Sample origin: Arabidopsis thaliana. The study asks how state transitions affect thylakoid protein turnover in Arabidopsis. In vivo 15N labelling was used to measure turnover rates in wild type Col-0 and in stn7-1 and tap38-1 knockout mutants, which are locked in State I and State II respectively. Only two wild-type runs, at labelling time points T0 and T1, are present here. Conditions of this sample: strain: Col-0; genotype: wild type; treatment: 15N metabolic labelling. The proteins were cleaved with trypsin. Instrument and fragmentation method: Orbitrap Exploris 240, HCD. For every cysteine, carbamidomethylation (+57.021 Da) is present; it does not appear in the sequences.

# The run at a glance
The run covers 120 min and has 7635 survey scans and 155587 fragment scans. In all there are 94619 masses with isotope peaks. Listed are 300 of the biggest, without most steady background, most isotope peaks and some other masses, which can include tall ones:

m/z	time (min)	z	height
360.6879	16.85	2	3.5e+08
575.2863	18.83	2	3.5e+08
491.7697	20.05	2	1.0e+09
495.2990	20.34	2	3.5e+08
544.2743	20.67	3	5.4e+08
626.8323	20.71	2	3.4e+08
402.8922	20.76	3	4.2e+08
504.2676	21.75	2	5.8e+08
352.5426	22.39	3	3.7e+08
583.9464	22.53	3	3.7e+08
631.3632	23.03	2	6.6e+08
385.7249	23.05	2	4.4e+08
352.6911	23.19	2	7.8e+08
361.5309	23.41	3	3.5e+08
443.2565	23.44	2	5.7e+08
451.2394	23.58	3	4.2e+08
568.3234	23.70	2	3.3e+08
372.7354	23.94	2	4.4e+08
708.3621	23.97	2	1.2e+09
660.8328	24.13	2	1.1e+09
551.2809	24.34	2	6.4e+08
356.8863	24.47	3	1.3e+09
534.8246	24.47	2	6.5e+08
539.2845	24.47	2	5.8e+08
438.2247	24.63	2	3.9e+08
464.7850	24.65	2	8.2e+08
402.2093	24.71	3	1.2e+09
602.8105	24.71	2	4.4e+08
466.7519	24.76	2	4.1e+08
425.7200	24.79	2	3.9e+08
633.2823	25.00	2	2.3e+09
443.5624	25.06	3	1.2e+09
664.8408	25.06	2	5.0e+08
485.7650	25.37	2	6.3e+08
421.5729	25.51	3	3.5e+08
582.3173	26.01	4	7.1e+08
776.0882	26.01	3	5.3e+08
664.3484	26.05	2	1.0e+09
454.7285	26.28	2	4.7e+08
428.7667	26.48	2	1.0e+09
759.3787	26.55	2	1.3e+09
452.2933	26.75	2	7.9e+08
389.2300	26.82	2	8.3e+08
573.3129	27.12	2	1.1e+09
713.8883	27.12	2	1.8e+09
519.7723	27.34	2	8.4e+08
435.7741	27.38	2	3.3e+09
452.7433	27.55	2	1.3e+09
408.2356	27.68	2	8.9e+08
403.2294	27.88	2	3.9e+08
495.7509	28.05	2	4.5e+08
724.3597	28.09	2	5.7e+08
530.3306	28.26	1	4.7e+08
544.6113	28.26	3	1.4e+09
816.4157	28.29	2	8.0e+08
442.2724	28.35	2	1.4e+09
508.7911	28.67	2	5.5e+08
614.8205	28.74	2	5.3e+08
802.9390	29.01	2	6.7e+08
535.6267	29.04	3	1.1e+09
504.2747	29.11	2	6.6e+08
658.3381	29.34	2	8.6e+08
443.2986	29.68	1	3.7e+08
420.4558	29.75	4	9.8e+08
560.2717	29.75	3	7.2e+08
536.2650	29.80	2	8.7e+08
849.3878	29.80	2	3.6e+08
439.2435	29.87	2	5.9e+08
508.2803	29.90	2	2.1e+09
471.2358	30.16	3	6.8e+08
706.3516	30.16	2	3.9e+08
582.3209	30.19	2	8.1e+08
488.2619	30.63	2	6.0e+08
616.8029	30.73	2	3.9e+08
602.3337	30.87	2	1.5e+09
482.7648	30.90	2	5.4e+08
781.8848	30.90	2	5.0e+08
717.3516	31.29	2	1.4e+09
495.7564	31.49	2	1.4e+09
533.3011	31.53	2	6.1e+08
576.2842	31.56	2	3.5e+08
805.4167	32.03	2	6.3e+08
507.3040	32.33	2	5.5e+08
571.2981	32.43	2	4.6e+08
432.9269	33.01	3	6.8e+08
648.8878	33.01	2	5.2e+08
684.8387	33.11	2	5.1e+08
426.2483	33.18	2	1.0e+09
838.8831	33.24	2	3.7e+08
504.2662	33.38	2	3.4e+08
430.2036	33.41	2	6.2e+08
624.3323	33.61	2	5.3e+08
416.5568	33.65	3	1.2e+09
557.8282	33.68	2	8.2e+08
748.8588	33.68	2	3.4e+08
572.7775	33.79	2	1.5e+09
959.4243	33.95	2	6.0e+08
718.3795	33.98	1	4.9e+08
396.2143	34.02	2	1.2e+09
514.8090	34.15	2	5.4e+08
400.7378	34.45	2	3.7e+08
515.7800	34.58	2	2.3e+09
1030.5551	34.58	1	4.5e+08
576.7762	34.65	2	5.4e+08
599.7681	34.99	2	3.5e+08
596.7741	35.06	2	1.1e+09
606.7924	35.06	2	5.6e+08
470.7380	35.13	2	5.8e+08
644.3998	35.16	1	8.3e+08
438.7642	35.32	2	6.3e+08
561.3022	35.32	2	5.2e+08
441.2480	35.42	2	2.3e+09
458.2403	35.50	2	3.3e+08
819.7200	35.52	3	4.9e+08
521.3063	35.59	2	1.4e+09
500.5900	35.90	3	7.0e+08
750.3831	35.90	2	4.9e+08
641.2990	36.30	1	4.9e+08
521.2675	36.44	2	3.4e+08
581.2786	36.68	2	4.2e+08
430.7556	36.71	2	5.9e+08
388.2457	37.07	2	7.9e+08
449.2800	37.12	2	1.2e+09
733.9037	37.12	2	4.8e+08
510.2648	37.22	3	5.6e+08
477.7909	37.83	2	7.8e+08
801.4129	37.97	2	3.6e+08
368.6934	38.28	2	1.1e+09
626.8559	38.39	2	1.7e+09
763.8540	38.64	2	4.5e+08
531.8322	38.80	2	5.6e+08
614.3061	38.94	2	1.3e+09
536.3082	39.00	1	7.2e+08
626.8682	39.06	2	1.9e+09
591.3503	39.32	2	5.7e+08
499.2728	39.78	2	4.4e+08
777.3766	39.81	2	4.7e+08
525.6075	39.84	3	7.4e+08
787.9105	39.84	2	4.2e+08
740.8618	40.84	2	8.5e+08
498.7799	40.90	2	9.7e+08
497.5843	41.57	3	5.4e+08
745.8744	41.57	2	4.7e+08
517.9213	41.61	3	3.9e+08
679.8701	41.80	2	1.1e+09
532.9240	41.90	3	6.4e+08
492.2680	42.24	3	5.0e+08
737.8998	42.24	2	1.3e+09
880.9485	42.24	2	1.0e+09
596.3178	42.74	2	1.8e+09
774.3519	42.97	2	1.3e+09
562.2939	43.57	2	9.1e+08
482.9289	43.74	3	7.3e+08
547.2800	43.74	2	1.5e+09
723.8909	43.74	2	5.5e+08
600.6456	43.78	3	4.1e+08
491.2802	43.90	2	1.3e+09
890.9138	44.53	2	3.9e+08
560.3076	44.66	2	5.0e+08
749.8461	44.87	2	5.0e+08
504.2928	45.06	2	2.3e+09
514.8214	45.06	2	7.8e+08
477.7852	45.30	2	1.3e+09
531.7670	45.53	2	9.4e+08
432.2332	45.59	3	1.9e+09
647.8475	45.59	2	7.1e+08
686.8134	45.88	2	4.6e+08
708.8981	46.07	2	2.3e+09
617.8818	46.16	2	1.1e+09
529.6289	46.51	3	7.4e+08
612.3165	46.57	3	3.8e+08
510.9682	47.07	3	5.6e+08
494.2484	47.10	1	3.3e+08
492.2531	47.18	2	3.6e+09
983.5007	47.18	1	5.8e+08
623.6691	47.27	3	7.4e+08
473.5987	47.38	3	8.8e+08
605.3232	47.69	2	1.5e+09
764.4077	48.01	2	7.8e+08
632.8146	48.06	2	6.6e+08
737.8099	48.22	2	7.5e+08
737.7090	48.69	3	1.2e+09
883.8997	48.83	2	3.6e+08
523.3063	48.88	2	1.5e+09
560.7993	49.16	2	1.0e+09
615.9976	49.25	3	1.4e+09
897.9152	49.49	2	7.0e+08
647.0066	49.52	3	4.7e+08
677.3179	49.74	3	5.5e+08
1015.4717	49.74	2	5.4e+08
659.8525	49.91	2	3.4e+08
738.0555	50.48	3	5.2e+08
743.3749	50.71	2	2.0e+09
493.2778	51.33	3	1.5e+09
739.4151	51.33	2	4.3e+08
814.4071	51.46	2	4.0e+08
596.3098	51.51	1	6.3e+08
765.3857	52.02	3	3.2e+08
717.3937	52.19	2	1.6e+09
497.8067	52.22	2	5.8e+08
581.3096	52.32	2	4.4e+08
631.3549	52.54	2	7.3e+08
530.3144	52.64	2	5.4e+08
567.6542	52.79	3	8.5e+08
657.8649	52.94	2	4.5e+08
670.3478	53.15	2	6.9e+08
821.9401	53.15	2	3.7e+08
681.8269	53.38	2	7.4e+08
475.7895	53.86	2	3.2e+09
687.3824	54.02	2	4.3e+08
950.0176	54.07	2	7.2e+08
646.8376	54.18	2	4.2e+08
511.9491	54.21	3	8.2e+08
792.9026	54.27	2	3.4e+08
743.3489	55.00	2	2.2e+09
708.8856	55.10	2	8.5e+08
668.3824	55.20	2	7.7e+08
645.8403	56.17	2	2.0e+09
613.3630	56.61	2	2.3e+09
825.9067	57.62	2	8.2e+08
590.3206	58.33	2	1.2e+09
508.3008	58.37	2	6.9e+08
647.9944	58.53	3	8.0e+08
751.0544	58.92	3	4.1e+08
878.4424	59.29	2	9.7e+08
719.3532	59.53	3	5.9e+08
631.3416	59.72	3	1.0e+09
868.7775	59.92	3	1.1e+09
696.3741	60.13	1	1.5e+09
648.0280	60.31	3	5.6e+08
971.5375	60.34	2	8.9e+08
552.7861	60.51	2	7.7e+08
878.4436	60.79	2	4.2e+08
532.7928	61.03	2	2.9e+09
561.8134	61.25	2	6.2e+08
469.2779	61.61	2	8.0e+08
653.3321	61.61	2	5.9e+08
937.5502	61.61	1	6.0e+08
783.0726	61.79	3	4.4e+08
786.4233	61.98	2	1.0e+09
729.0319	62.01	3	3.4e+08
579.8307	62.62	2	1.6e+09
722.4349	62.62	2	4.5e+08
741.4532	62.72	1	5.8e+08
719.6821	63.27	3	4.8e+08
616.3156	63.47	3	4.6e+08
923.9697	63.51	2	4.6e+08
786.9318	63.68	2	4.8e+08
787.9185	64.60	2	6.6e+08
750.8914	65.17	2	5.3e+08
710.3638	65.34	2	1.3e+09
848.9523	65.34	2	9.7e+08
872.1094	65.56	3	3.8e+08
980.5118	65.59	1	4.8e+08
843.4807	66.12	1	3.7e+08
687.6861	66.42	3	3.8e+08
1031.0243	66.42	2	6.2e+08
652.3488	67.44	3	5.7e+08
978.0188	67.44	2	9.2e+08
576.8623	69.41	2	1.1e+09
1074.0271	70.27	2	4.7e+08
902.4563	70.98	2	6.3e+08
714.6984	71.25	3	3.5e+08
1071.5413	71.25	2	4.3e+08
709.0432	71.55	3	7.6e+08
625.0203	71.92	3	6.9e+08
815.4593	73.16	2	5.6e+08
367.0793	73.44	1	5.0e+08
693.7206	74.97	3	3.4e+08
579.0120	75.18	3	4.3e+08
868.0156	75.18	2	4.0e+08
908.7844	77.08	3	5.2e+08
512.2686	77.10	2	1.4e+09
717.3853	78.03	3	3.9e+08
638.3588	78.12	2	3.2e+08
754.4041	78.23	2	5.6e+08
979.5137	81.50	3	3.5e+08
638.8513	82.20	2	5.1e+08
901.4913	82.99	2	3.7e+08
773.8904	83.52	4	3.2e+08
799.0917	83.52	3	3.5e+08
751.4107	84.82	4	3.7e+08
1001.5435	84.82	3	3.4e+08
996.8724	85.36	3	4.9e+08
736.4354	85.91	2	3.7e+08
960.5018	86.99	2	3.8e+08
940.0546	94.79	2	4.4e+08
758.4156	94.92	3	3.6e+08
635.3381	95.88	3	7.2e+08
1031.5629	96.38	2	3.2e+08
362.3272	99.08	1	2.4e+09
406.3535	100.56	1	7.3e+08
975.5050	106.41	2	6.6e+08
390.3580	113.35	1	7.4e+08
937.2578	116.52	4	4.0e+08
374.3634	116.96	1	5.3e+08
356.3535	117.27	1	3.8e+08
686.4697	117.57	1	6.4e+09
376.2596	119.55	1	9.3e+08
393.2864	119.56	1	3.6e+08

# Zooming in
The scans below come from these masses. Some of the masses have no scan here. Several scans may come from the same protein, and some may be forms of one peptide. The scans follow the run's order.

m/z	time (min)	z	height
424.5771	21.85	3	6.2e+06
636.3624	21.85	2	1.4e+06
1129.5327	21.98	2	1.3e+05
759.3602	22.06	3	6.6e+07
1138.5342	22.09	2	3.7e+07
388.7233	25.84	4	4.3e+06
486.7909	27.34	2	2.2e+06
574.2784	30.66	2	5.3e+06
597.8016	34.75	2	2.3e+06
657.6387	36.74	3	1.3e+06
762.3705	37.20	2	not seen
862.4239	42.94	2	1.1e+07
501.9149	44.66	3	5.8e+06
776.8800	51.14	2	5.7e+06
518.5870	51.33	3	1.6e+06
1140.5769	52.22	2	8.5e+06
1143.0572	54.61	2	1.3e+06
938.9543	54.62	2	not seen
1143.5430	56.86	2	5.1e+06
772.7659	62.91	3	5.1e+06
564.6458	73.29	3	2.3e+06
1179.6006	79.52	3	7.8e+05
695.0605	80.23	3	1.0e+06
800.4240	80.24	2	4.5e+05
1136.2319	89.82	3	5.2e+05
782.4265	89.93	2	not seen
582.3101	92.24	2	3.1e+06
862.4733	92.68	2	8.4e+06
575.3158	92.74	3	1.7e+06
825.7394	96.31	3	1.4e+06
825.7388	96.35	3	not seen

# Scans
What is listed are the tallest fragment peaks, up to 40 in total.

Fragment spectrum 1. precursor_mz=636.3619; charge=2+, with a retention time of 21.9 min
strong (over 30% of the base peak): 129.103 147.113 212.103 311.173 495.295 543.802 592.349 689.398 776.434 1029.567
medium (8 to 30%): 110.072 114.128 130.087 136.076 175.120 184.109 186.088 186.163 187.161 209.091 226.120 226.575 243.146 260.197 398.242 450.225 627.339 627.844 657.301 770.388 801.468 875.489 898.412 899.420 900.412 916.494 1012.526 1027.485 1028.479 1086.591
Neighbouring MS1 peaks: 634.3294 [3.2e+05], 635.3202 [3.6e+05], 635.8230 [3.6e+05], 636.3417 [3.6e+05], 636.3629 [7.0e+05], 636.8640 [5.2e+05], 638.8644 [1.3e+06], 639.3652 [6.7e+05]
What each peak is:
  129.103 y1-H2O
  147.113 y1
  1029.567 y8
  226.120 b2-NH3
  916.494 y7
  130.087 y1-NH3
  243.146 b2
  260.197 y2
  627.844 precursor-NH3++
  110.072 immonium H
  450.225 b7++
  1012.526 b8
  801.468 y6
  136.076 immonium Y
Sequence: NKLDHYQILK (very strong, 99%)
Protein: Large ribosomal subunit protein uL23z (RPL23AA, Q8LD46) (or a close relative)

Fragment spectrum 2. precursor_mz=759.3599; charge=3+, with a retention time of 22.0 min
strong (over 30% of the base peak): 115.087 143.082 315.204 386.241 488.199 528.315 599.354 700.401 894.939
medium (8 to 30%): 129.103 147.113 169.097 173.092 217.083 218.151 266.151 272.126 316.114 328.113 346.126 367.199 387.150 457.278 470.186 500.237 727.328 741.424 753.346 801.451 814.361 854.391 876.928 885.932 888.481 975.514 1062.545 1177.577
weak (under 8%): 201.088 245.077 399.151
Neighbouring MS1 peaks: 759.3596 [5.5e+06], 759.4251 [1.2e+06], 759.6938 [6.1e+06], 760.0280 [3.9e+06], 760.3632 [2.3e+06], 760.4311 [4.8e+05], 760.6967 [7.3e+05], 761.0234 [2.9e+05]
What each peak is:
  315.204 y3
  488.199 b5
  894.939 y20++
  143.082 b2
  386.241 y4
  700.401 y8
  599.354 y7
  528.315 y6
  115.087 a2
  888.481 y10
  801.451 y9
  147.113 y1
  457.278 y5
  975.514 y11
  885.932 y20-H2O++
  387.150 b4
  470.186 b5-H2O
  272.126 b3
  1062.545 y12
  217.083 int. DT
  129.103 y1-H2O
  328.113 int. EDT-H2O
  753.346 b8
  266.151 int. PPA
  173.092 int. AT
  169.097 int. PA
  367.199 int. TPPA
  346.126 int. EDT
  1177.577 y13
  218.151 y2
  854.391 b9
  316.114 int. AED
  245.077 int. ED
  201.088 int. AE
Sequence: AAEDTPPATASSDSSSTTAAAAPAK (very strong, 99%)
Protein: Photosystem I reaction center subunit IV B, chloroplastic (PSAE2, Q9S714)

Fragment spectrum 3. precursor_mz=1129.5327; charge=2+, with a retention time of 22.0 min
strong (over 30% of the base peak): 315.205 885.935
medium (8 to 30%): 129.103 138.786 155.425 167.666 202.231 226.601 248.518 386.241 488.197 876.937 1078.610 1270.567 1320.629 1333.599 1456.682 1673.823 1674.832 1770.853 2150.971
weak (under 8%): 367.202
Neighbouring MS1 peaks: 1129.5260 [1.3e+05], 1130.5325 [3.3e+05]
What each peak is: no assignments
Sequence: not identified

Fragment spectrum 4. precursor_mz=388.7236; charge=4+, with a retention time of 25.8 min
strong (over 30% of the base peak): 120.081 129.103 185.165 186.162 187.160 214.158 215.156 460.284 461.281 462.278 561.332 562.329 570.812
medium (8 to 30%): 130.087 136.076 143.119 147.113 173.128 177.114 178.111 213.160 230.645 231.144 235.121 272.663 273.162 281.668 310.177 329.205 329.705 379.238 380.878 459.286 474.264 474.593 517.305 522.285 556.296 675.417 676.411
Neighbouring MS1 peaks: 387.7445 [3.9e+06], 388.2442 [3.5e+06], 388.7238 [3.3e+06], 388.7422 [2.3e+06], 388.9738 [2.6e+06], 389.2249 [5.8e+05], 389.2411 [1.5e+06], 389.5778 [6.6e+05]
What each peak is:
  214.158 a2
  129.103 y1-H2O
  570.812 y9++
  136.076 immonium Y
  147.113 y1
  522.285 y8++
  380.878 y9+++
  130.087 y1-NH3
  310.177 y2
Sequence: IQGIPHLRPTEYK (strong, 90%)
Protein: Large ribosomal subunit protein eL34y (RPL34B, Q9FE65)

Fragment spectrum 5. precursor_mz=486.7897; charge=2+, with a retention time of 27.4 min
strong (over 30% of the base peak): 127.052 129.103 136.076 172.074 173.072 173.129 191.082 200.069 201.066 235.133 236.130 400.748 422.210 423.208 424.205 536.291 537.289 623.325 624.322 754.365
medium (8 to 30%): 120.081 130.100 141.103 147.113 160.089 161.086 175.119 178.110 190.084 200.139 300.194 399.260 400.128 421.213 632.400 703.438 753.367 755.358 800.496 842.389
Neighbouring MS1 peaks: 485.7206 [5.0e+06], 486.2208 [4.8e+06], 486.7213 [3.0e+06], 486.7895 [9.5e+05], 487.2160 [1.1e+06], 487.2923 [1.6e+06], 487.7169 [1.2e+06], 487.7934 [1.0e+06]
What each peak is:
  129.103 y1-H2O
  400.748 y8++
  147.113 y1
  632.400 y6
  800.496 y8
  703.438 y7
Sequence: ATPATLASLK (strong, 90%)
Protein: 1-aminocyclopropane-1-carboxylate oxidase homolog 4 (At1g03400, Q94A78)

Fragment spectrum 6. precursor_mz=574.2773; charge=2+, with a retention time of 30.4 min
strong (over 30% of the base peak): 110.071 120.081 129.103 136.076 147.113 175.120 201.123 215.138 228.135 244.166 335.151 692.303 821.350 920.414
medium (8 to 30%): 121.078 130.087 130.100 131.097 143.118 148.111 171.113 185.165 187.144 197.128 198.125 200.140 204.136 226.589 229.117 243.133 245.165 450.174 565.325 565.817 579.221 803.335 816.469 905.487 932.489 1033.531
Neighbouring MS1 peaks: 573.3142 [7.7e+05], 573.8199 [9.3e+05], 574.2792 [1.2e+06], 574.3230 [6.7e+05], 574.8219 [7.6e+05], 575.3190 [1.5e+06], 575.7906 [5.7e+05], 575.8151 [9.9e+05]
What each peak is:
  821.350 y6
  692.303 y5
  335.151 y2
  920.414 y7
  228.135 b3
  175.120 y1
  579.221 y4
  200.140 a3
  803.335 y6-H2O
  450.174 y3
Sequence: GGIVELEDCR (very strong, 99%)
Protein: Pentatricopeptide repeat (PPR) superfamily protein (AXX17_At1g57940, A0A178WJJ1)

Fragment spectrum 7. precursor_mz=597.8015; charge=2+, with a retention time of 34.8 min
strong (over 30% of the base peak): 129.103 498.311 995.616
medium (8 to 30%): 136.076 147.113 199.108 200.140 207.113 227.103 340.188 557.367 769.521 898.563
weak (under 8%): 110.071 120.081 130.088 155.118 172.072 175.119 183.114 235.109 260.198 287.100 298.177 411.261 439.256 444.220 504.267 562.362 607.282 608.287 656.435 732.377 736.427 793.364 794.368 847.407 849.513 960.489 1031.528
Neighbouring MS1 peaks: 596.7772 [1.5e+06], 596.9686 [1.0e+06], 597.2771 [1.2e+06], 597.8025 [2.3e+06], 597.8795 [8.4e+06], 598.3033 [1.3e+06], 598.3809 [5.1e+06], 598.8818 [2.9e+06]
What each peak is:
  129.103 y1-H2O
  136.076 immonium Y
  207.113 a2
  147.113 y1
  235.109 b2
  960.489 y8
  847.407 y7
  130.088 y1-NH3
  1031.528 y9
  732.377 y6
  504.267 y4
Sequence: YALDEVEEVK (strong, 95%)
Protein: Photosystem I reaction center subunit IV B, chloroplastic (PSAE2, Q9S714)

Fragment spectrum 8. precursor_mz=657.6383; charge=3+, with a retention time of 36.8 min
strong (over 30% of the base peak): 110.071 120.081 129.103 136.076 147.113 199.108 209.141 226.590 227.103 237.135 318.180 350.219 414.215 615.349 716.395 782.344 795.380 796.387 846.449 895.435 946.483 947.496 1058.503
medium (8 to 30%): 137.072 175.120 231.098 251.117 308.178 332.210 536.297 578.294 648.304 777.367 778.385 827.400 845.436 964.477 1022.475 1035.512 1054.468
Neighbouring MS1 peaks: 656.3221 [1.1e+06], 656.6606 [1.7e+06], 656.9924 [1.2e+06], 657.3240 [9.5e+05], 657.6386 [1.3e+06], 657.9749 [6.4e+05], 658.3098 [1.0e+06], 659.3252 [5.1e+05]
What each peak is:
  110.071 immonium H
  136.076 immonium Y
  782.344 y7
  1058.503 y9
  120.081 immonium F
  414.215 int. HYI
  895.435 y8
  827.400 y14-NH3++
  175.120 y1
Sequence: DGQQVTFHYIGYNESGR (strong, 90%)
Protein: Peptidyl-prolyl cis-trans isomerase FKBP20-2, chloroplastic (FKBP20-2, Q0WRJ7)

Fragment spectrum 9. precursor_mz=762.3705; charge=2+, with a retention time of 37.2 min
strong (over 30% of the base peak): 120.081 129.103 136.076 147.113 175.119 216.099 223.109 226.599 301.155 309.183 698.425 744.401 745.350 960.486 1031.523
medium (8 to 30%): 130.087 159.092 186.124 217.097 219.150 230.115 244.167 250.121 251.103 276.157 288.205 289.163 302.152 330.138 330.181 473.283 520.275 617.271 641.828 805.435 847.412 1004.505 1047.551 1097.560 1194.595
Relative to scan 7, this peptide measures about 329.14 Da heavier. Shared peaks include that scan's y1, y7, y8 and y9.
What each peak is:
  129.103 y1-H2O
  147.113 y1
  216.099 b2
  136.076 immonium Y
  1031.523 y9
  960.486 y8
  302.152 a3
  1194.595 y10
  847.412 y7
  130.087 y1-NH3
  330.138 b3
Sequence: TNNYALDEVEEVK (very strong, 99%)
Protein: Photosystem I reaction center subunit IV B, chloroplastic (PSAE2, Q9S714)

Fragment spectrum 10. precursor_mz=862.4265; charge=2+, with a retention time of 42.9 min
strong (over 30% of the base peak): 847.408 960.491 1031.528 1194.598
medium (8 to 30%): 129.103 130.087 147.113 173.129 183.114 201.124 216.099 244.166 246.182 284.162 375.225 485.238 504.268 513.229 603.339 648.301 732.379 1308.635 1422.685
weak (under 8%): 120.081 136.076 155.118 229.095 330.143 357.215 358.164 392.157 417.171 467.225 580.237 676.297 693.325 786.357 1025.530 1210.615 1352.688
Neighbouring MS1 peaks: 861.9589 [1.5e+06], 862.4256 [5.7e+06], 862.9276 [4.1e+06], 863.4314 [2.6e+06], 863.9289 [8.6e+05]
Relative to scan 9, this peptide measures about 200.11 Da heavier. The peaks in common include scan 9's y1, y7, y8, y9 and y10.
What each peak is:
  1031.528 y9
  960.491 y8
  847.408 y7
  1194.598 y10
  129.103 y1-H2O
  147.113 y1
  1308.635 y11
  504.268 y4
  216.099 int. TN
  246.182 y2
  732.379 y6
  201.124 b2
  173.129 a2
  1422.685 y12
  513.229 b5-NH3
  183.114 b2-H2O
  603.339 y5
  284.162 b3-H2O
  375.225 y3
  130.087 y1-NH3
  229.095 int. NN
  136.076 immonium Y
  676.297 b6-NH3
  358.164 int. LDE
  330.143 int. TNN
  357.215 y3-H2O
  392.157 int. NNY
  417.171 int. STNN
  693.325 b6
Sequence: ISTNNYALDEVEEVK (very strong, 99%)
Protein: Photosystem I reaction center subunit IV B, chloroplastic (PSAE2, Q9S714)

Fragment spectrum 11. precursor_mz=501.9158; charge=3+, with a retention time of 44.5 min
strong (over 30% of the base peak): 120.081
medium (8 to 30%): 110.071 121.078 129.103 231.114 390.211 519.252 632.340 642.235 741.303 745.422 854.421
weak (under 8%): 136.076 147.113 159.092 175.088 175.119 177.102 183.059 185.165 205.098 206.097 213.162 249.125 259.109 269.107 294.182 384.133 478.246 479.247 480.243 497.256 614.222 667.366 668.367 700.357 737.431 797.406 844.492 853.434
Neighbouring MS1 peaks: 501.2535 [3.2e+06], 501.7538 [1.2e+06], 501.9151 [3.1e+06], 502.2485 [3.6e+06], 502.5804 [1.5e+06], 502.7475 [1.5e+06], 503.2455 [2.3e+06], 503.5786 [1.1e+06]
What each peak is:
  120.081 immonium F
  519.252 y4
  632.340 y5
  741.303 b6-H2O
  110.071 immonium H
  642.235 b5-H2O
  390.211 y3
  745.422 y6
  175.119 y1
  844.492 y7
  185.165 int. VI-CO
  384.133 int. DMH
  249.125 a2
  259.109 b2-H2O
  269.107 int. MH
  213.162 int. VI
Sequence: EFDMHVIIETNR (very strong, 99%)
Protein: Magnesium-protoporphyrin IX monomethyl ester [oxidative] cyclase, chloroplastic (CRD1, Q9M591)

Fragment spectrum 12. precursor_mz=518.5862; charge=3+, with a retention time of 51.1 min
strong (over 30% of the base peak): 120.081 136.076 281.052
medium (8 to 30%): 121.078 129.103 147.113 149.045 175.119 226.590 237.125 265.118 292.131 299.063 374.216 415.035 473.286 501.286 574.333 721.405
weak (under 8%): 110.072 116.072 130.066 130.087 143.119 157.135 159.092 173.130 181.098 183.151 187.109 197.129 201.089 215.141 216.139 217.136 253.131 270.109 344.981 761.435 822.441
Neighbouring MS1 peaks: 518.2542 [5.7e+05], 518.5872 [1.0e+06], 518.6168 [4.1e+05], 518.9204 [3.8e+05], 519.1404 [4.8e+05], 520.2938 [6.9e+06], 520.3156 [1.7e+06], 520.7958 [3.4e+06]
What each peak is:
  120.081 immonium F
  136.076 immonium Y
  175.119 y1
  237.125 a2
  574.333 y5
  721.405 y6
  374.216 y3
  292.131 int. YQ
  473.286 y4
  265.118 b2
Sequence: TYYQFEFTVQAR with an M+1 precursor (strong, 90%) / TYYQ(+0.98)FEFTVQAR (very weak, 10%)
The 1 Da shift has two readings: isotope or deamidation.
Protein: PsbP-like protein 1, chloroplastic (PPL1, P82538)

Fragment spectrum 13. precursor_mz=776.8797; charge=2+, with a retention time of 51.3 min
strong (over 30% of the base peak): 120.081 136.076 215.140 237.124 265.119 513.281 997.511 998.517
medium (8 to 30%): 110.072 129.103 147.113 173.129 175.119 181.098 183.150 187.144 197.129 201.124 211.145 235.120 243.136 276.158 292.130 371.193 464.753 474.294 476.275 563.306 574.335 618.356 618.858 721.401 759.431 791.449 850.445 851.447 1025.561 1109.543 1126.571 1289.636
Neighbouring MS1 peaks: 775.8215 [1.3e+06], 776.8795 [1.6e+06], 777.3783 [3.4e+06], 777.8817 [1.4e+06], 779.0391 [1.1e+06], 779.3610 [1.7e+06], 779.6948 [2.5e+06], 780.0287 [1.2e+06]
What each peak is:
  136.076 immonium Y
  237.124 a2
  265.119 b2
  997.511 y8
  120.081 immonium F
  851.447 y7 13C
  850.445 y7
  175.119 y1
  721.401 y6
  574.335 y5
Sequence: TYYQFEFTVQAR (very strong, 99%)
Protein: PsbP-like protein 1, chloroplastic (PPL1, P82538)

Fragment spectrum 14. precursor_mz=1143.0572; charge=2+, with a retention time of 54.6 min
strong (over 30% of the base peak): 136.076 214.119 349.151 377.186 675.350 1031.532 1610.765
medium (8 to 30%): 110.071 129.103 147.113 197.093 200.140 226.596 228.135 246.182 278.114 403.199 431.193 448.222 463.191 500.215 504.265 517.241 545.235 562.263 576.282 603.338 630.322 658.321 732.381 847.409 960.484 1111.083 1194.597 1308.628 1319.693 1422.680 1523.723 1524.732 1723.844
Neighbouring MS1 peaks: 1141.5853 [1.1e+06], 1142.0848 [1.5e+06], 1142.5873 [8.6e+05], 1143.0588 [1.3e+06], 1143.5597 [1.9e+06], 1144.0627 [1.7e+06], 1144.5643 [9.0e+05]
Relative to scan 10, this peptide measures about 561.26 Da heavier. Recurring here: scan 10's y5, y6, y7, y8, y9, y10, y11 and y12.
What each peak is:
  214.119 b2
  1610.765 y14
  377.186 b3
  349.151 int. NYA
  1031.532 y9
  675.350 b6
  136.076 immonium Y
  562.263 b5
  732.381 y6
  847.409 y7
  960.484 y8
  1194.597 y10
  545.235 b5-NH3
  147.113 y1
  504.265 y4
  1524.732 y13 13C
  1523.723 y13
  1422.680 y12
  448.222 b4
  278.114 int. NY
  1308.628 y11
  246.182 y2
  603.338 y5
  658.321 b6-NH3
  1723.844 y15
  200.140 int. NI-CO
  228.135 int. NI
  431.193 b4-NH3
  129.103 y1-H2O
  197.093 b2-NH3
Sequence: VNYANISTNNYALDEVEEVK (very strong, 99%)
Protein: Photosystem I reaction center subunit IV B, chloroplastic (PSAE2, Q9S714)

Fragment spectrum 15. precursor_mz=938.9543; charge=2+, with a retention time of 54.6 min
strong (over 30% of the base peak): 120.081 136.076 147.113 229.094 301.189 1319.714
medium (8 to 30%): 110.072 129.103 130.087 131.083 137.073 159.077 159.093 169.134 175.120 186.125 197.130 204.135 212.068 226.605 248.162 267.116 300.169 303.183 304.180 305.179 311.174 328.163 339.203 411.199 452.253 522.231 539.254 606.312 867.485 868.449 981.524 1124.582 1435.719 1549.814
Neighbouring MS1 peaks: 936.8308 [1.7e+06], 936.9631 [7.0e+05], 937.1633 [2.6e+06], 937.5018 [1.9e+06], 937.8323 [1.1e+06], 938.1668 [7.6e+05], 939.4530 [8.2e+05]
What each peak is: no assignments
Sequence: no peptide assigned

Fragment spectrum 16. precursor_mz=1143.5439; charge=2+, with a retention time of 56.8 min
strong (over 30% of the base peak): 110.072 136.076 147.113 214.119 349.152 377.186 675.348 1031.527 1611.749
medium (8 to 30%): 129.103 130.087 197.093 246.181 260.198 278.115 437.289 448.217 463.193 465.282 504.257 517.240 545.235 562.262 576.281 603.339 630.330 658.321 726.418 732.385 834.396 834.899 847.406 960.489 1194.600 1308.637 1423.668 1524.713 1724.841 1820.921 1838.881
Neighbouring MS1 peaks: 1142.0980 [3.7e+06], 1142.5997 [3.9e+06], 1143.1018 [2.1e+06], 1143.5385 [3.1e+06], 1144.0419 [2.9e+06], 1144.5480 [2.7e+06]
Against scan 14, the neutral mass is about 0.97 Da heavier. The peaks in common include that scan's y2, y5, y6, y7, y8, y9, y10 and y11. Shifted by that mass: that scan's y12 to 1423.668, y13 to 1524.713, y14 to 1611.749, y15 to 1724.841.
What each peak is:
  1611.749 y14
  214.119 b2
  377.186 b3
  349.152 int. NYA
  136.076 immonium Y
  1031.527 y9
  147.113 y1
  675.348 b6
  847.406 y7
  1524.713 y13
  732.385 y6
  960.489 y8
  562.262 b5
  1423.668 y12
  545.235 b5-NH3
  1308.637 y11
  1724.841 y15
  1194.600 y10
  278.115 int. NY
  658.321 b6-NH3
  448.217 b4
  129.103 y1-H2O
  603.339 y5
  1838.881 y16
  463.193 int. NYAN
  130.087 y1-NH3
  197.093 b2-NH3
  246.181 y2
Sequence: VNYANISTN(+0.98)NYALDEVEEVK (strong, 95%)
Protein: Photosystem I reaction center subunit IV B, chloroplastic (PSAE2, Q9S714)

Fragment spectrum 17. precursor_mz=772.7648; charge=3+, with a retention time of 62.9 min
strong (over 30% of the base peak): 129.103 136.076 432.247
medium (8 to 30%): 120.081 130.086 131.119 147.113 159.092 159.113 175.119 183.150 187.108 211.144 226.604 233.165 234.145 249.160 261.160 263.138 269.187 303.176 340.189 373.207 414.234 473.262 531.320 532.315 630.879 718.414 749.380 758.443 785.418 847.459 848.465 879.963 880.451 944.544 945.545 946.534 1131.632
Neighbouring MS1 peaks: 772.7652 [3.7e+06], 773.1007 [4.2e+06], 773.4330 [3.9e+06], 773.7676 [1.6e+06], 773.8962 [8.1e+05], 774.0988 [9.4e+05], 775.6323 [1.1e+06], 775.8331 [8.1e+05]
What each peak is:
  432.247 y4
  136.076 immonium Y
  129.103 y1-H2O
  944.544 y9
  414.234 y4-H2O
  758.443 y7
  147.113 y1
  847.459 b7
  340.189 int. IEP
  234.145 y2
  183.150 int. PL-CO
  159.113 int. SV-CO
  211.144 int. PL
  531.320 y5
  718.414 b6
  187.108 int. SV
  130.086 y1-NH3
  373.207 int. SVSV
  263.138 b2
Sequence: VYKDVIEPLESVSVNLVPTSK (strong, 90%)
Protein: PsbP-like protein 1, chloroplastic (PPL1, P82538)

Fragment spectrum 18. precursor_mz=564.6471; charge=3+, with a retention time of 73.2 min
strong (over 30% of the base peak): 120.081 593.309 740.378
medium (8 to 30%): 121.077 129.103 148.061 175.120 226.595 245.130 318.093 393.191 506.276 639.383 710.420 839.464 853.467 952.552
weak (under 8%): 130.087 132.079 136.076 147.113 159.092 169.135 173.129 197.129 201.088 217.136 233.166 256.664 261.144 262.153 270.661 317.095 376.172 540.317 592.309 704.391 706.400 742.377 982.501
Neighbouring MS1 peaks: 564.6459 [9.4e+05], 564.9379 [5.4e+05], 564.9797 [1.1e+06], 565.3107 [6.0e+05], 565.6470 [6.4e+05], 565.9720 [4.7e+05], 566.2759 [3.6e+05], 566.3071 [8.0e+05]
What each peak is:
  120.081 immonium F
  740.378 y6
  593.309 y5
  839.464 b8
  506.276 y4
  245.130 y4-NH3++
  175.120 y1
  393.191 y3
  853.467 y7
  952.552 b9
  710.420 b7
  639.383 b6
  376.172 y3-NH3
  262.153 y2
  201.088 int. AE
  197.129 int. PV
  540.317 b5
  270.661 b5++
  169.135 int. PV-CO
  982.501 y8
Sequence: KTNPVVAEIFSLMSR (very strong, 99%)
Protein: Magnesium-protoporphyrin IX monomethyl ester [oxidative] cyclase, chloroplastic (CRD1, Q9M591)

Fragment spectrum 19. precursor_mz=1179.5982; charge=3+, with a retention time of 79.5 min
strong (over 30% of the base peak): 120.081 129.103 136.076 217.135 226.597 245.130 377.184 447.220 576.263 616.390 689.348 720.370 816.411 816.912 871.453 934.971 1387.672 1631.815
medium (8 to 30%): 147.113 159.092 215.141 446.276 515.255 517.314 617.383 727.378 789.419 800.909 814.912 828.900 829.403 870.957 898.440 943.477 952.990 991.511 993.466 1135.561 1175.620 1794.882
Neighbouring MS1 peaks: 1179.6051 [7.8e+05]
What each peak is:
  1631.815 y14
  136.076 immonium Y
  120.081 immonium F
  616.390 b6
  816.912 y14++ 13C
  816.411 y14++
  245.130 int. PF
  1387.672 y12
  576.263 y5
  129.103 y1-H2O
  871.453 b16++
  217.135 int. PF-CO
  447.220 y4
  689.348 y6
  517.314 b5
  814.912 b15++
  1794.882 y15
  159.092 immonium W
  952.990 b17++
  446.276 b4
  147.113 y1
Sequence: KGFLAVSDN(+0.98)KDAYAFLYPFGWQEVVIEGQDK with an M+1 precursor (weak, 50%) / KGFLAVSDNKDAYAFLYPFGWQEVVIEGQDK with an M+2 precursor (weak, 40%)
The 1 Da shift has two readings: isotope or deamidation.
Protein: PsbP-like protein 1, chloroplastic (PPL1, P82538)

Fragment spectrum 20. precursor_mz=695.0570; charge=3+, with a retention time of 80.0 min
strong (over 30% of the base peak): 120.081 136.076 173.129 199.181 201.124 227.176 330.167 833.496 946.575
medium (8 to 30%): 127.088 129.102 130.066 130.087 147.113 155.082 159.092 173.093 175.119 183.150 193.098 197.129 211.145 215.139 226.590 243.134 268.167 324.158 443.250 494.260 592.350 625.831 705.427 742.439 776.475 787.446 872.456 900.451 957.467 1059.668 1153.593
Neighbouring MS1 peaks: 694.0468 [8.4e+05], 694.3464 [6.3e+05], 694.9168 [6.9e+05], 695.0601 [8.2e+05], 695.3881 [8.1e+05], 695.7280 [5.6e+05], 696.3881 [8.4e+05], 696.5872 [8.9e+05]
What each peak is:
  120.081 immonium F
  199.181 a2
  227.176 b2
  957.467 y9
  147.113 y1
  872.456 y17++
  129.102 y1-H2O
  900.451 y8
  625.831 y12++
  494.260 int. PPELG
  1153.593 y11
  268.167 int. LGP
  130.087 y1-NH3
  324.158 int. PPE
Sequence: IIIPPELGPPVGPSTFFSSK (strong, 90%)
Protein: Peptidyl-prolyl cis-trans isomerase FKBP20-2, chloroplastic (FKBP20-2, Q0WRJ7)

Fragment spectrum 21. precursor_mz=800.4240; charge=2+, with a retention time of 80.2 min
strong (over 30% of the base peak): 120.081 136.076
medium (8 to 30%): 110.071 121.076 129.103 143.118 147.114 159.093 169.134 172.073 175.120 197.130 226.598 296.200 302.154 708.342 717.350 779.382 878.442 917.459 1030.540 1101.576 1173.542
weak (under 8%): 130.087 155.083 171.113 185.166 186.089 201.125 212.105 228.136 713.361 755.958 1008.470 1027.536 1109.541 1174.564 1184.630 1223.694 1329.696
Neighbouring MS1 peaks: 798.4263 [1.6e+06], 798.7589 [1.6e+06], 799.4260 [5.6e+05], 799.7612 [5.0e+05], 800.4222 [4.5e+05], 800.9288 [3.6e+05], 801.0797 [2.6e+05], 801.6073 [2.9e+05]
What each peak is:
  120.081 immonium F
  136.076 immonium Y
  175.120 y1
  917.459 y7
  1030.540 y8
  1101.576 y9
  172.073 b2
  717.350 y5
  1329.696 y11
  201.125 int. LS
Sequence: GNVDLALSIFYTMR (very strong, 99%)
Protein: Pentatricopeptide repeat (PPR) superfamily protein (AXX17_At1g57940, A0A178WJJ1)

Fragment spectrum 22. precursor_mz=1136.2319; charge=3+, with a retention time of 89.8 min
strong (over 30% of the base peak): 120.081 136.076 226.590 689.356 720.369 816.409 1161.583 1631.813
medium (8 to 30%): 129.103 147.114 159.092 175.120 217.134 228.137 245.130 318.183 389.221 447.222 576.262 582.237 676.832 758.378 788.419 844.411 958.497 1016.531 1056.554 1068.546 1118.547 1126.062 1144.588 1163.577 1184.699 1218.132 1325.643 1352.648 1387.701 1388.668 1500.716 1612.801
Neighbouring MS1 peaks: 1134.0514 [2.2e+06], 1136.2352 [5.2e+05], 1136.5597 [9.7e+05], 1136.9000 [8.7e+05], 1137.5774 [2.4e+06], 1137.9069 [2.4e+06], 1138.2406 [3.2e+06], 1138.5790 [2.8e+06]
What each peak is:
  120.081 immonium F
  136.076 immonium Y
  1631.813 y14
  816.409 y14++
  689.356 y6
  676.832 b13++
  1352.648 b13
  217.134 int. PF-CO
  1144.588 y10
  1118.547 b11
  1387.701 y12
  447.222 y4
  788.419 y7
  576.262 y5
  318.183 b3
  1612.801 b15
  245.130 int. PF
  147.114 y1
  389.221 b4
  159.092 immonium W
  1016.531 y9
  129.103 y1-H2O
Sequence: GFLAVSDNKDAYAFLYPFGWQEVVIEGQDK (strong, 90%)
Protein: PsbP-like protein 1, chloroplastic (PPL1, P82538)

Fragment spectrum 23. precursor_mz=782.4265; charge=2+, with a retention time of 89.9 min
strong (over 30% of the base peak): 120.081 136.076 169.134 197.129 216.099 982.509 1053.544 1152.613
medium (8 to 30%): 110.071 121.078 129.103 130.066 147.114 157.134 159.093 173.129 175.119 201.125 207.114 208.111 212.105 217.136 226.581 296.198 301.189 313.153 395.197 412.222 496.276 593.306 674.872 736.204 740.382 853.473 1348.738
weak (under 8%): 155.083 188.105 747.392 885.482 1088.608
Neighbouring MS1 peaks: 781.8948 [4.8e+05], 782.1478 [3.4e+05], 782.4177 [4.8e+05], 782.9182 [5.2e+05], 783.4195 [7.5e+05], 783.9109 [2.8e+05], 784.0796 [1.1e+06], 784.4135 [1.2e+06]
Relative to scan 18, the neutral mass is about 128.08 Da lighter. The peaks in common include scan 18's y1, y5, y6, y7 and y8.
What each peak is:
  120.081 immonium F
  1053.544 y9
  1152.613 y10
  169.134 int. PV-CO
  197.129 int. PV
  216.099 b2
  982.509 y8
  173.129 int. SL-CO
  296.198 int. PVV
  740.382 y6
  853.473 y7
  1348.738 y12
  175.119 y1
  313.153 b3
  412.222 b4
  201.125 int. SL
  496.276 int. PVVAE
  395.197 b4-NH3
  593.306 y5
  212.105 int. NP
  674.872 y12++
  188.105 a2
Sequence: TNPVVAEIFSLMSR (strong, 90%)
Protein: Magnesium-protoporphyrin IX monomethyl ester [oxidative] cyclase, chloroplastic (CRD1, Q9M591)

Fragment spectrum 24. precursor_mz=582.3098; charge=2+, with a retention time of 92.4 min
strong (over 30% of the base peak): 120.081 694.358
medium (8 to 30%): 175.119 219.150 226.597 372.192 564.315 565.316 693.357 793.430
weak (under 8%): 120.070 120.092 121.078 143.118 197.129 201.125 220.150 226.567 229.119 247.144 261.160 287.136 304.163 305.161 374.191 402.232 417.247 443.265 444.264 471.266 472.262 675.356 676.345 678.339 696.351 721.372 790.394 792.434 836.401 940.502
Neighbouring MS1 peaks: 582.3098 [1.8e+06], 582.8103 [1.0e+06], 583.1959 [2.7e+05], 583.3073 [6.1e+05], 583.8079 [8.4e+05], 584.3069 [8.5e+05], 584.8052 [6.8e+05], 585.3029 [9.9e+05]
What each peak is:
  120.081 immonium F
  693.357 y5
  219.150 int. FV-CO
  564.315 y4
  175.119 y1
  372.192 b3
  417.247 y3
  792.434 y6
  304.163 y2
  197.129 a2
  229.119 int. VE
  247.144 int. FV
  443.265 a4
  201.125 int. VE-CO
  675.356 y5-H2O
  261.160 int. IF
  287.136 y2-NH3
  471.266 b4
Sequence: (-17.03)-QIFVEFLER (very strong, 99%)
Protein: Magnesium-protoporphyrin IX monomethyl ester [oxidative] cyclase, chloroplastic (CRD1, Q9M591)

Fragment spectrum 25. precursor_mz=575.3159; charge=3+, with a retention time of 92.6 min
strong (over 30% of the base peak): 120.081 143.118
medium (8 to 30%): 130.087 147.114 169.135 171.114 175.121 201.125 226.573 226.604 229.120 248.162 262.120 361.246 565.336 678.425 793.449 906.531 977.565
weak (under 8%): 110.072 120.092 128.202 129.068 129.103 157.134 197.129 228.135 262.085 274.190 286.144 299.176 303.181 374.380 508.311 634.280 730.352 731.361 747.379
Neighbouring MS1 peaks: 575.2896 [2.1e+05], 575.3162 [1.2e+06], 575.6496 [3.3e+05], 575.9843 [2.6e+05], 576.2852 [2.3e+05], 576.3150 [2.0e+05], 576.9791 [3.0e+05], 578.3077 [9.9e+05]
What each peak is:
  143.118 a2
  120.081 immonium F
  793.449 y7
  565.336 y5
  906.531 y8
  678.425 y6
  171.114 b2
  977.565 y9
  248.162 y2
  262.120 int. FN
  201.125 int. LS
  361.246 y3
  130.087 y1-NH3
  229.120 int. LD
  147.114 y1
  634.280 b6
  747.379 b7
  508.311 y4
  228.135 int. NL
  129.103 y1-H2O
  730.352 b7-NH3
Sequence: GLSDFNLALDLGFLTK (very strong, 99%)
Protein: Magnesium-protoporphyrin IX monomethyl ester [oxidative] cyclase, chloroplastic (CRD1, Q9M591)

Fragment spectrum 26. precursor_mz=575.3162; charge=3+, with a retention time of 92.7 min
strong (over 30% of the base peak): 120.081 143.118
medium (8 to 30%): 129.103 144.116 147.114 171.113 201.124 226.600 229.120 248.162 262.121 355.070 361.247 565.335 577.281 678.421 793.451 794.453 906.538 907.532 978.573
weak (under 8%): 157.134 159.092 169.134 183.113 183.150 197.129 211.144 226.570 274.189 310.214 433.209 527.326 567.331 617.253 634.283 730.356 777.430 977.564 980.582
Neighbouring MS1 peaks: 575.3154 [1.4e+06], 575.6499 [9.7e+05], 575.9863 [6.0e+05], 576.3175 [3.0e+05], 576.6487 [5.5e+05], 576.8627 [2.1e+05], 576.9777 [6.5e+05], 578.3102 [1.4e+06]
Same precursor as scan 25 and at about the same time. The peaks in common include scan 25's y1, y2, y3, y5, y6, y7, y8 and y9.
What each peak is:
  143.118 a2
  120.081 immonium F
  171.113 b2
  678.421 y6
  248.162 y2
  793.451 y7
  565.335 y5
  147.114 y1
  906.538 y8
  129.103 y1-H2O
  262.121 int. FN
  201.124 int. LS
  229.120 int. LD
  361.247 y3
  977.564 y9
  183.113 int. LS-H2O
  634.283 b6
  617.253 b6-NH3
  433.209 int. DLGF
Sequence: GLSDFNLALDLGFLTK (very strong, 99%)
Protein: Magnesium-protoporphyrin IX monomethyl ester [oxidative] cyclase, chloroplastic (CRD1, Q9M591)

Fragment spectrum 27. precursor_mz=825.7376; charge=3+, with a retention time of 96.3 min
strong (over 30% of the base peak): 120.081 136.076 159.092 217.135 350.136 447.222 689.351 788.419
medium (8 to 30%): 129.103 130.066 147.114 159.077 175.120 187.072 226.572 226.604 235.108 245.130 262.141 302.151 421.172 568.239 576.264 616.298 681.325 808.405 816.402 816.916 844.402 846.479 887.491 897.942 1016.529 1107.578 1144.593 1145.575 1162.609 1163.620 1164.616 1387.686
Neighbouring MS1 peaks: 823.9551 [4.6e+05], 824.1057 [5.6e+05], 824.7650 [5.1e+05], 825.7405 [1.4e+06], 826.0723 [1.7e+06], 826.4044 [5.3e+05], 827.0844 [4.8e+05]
Compared with scan 22, the neutral mass is about 931.48 Da lighter. The peaks in common include scan 22's y4, y5, y6, y7, y9, y10, y12 and y14++. Shifted by that mass: scan 22's b13 to 421.172 (b4 here), b15 to 681.325 (b6 here).
What each peak is:
  136.076 immonium Y
  120.081 immonium F
  350.136 b3
  788.419 y7
  689.351 y6
  217.135 int. PF-CO
  447.222 y4
  159.092 immonium W
  576.264 y5
  816.402 y14++
  1016.529 y9
  887.491 y8
  302.151 int. PFG
  421.172 b4
  245.130 int. PF
  568.239 b5
  681.325 b6
  844.402 b7
  897.942 y15++
  262.141 y2
  159.077 a2
  1144.593 y10
  129.103 y1-H2O
  187.072 b2
  1387.686 y12
  235.108 int. AY
  147.114 y1
Sequence: DAYAFLYPFGWQEVVIEGQDK (very strong, 99%)
Protein: PsbP-like protein 1, chloroplastic (PPL1, P82538)

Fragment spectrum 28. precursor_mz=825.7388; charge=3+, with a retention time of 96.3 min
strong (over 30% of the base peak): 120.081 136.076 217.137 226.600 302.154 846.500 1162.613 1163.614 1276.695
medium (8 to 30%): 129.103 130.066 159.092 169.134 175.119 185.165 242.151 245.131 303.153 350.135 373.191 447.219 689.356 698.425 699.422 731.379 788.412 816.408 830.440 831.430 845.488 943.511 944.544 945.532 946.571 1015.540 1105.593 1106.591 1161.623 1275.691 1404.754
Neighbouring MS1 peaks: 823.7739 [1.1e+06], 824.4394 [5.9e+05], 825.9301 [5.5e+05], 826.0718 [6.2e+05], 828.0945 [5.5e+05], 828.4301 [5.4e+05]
Same precursor as scan 27 and at about the same time. Recurring here: scan 27's b3, y4, y6, y7 and y14++.
What each peak is:
  120.081 immonium F
  136.076 immonium Y
  159.092 immonium W
  788.412 y7
  129.103 y1-H2O
  816.408 y14++
  447.219 y4
  689.356 y6
  350.135 b3
Sequence: DAYAFLYPFGWQEVVIEGQDK (strong, 90%)
Protein: PsbP-like protein 1, chloroplastic (PPL1, P82538)

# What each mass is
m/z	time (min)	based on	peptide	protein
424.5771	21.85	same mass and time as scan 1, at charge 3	NKLDHYQILK	RPL23AA (or a close relative)
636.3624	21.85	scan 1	NKLDHYQILK	RPL23AA (or a close relative)
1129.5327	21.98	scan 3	unknown	-
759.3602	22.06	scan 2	AAEDTPPATASSDSSSTTAAAAPAK	PSAE2
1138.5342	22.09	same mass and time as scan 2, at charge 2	AAEDTPPATASSDSSSTTAAAAPAK	PSAE2
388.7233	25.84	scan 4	IQGIPHLRPTEYK	RPL34B
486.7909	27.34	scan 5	ATPATLASLK	At1g03400
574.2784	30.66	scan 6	GGIVELEDCR	Pentatricopeptide repeat (PPR) superfamily protein (A0A178WJJ1)
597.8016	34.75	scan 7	YALDEVEEVK	PSAE2
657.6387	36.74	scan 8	DGQQVTFHYIGYNESGR	FKBP20-2
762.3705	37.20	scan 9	TNNYALDEVEEVK	PSAE2
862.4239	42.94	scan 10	ISTNNYALDEVEEVK	PSAE2
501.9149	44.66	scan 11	EFDMHVIIETNR	CRD1
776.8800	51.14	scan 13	TYYQFEFTVQAR	PPL1
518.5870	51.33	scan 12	TYYQFEFTVQAR with an M+1 precursor	PPL1
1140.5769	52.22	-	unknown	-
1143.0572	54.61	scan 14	VNYANISTNNYALDEVEEVK	PSAE2
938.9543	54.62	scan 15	unknown	-
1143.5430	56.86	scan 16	VNYANISTN(+0.98)NYALDEVEEVK	PSAE2
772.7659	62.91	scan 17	VYKDVIEPLESVSVNLVPTSK	PPL1
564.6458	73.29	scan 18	KTNPVVAEIFSLMSR	CRD1
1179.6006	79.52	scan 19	KGFLAVSDN(+0.98)KDAYAFLYPFGWQEVVIEGQDK with an M+1 precursor (uncertain)	PPL1
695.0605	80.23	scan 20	IIIPPELGPPVGPSTFFSSK	FKBP20-2
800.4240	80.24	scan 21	GNVDLALSIFYTMR	Pentatricopeptide repeat (PPR) superfamily protein (A0A178WJJ1)
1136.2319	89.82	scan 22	GFLAVSDNKDAYAFLYPFGWQEVVIEGQDK	PPL1
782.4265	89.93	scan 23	TNPVVAEIFSLMSR	CRD1
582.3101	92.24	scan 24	(-17.03)-QIFVEFLER	CRD1
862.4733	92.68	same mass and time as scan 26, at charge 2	GLSDFNLALDLGFLTK	CRD1
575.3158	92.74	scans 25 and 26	GLSDFNLALDLGFLTK	CRD1
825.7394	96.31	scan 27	DAYAFLYPFGWQEVVIEGQDK	PPL1
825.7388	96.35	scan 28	DAYAFLYPFGWQEVVIEGQDK	PPL1

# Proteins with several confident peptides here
- Scans 2, 7, 9, 10, 14 and 16: 5 peptides of Photosystem I reaction center subunit IV B, chloroplastic (PSAE2, Q9S714). These scans cover residues 47-71 and 126-145 of its 145 residues.
- Scans 6 and 21: 2 peptides of Pentatricopeptide repeat (PPR) superfamily protein (AXX17_At1g57940, A0A178WJJ1). These scans cover residues 102-111 and 121-134 of its 572 residues.
- Scans 8 and 20: 2 peptides of Peptidyl-prolyl cis-trans isomerase FKBP20-2, chloroplastic (FKBP20-2, Q0WRJ7). These scans cover residues 137-153 and 193-212 of its 242 residues.
- Scans 11, 18, 23, 24, 25 and 26: 5 peptides of Magnesium-protoporphyrin IX monomethyl ester [oxidative] cyclase, chloroplastic (CRD1, Q9M591). These scans cover residues 130-138, 159-173, 185-200 and 314-325 of its 409 residues.
- Scans 12, 13, 17, 19, 22, 27 and 28: 5 peptides of PsbP-like protein 1, chloroplastic (PPL1, P82538). These scans cover residues 79-130 and 172-183 of its 230 residues.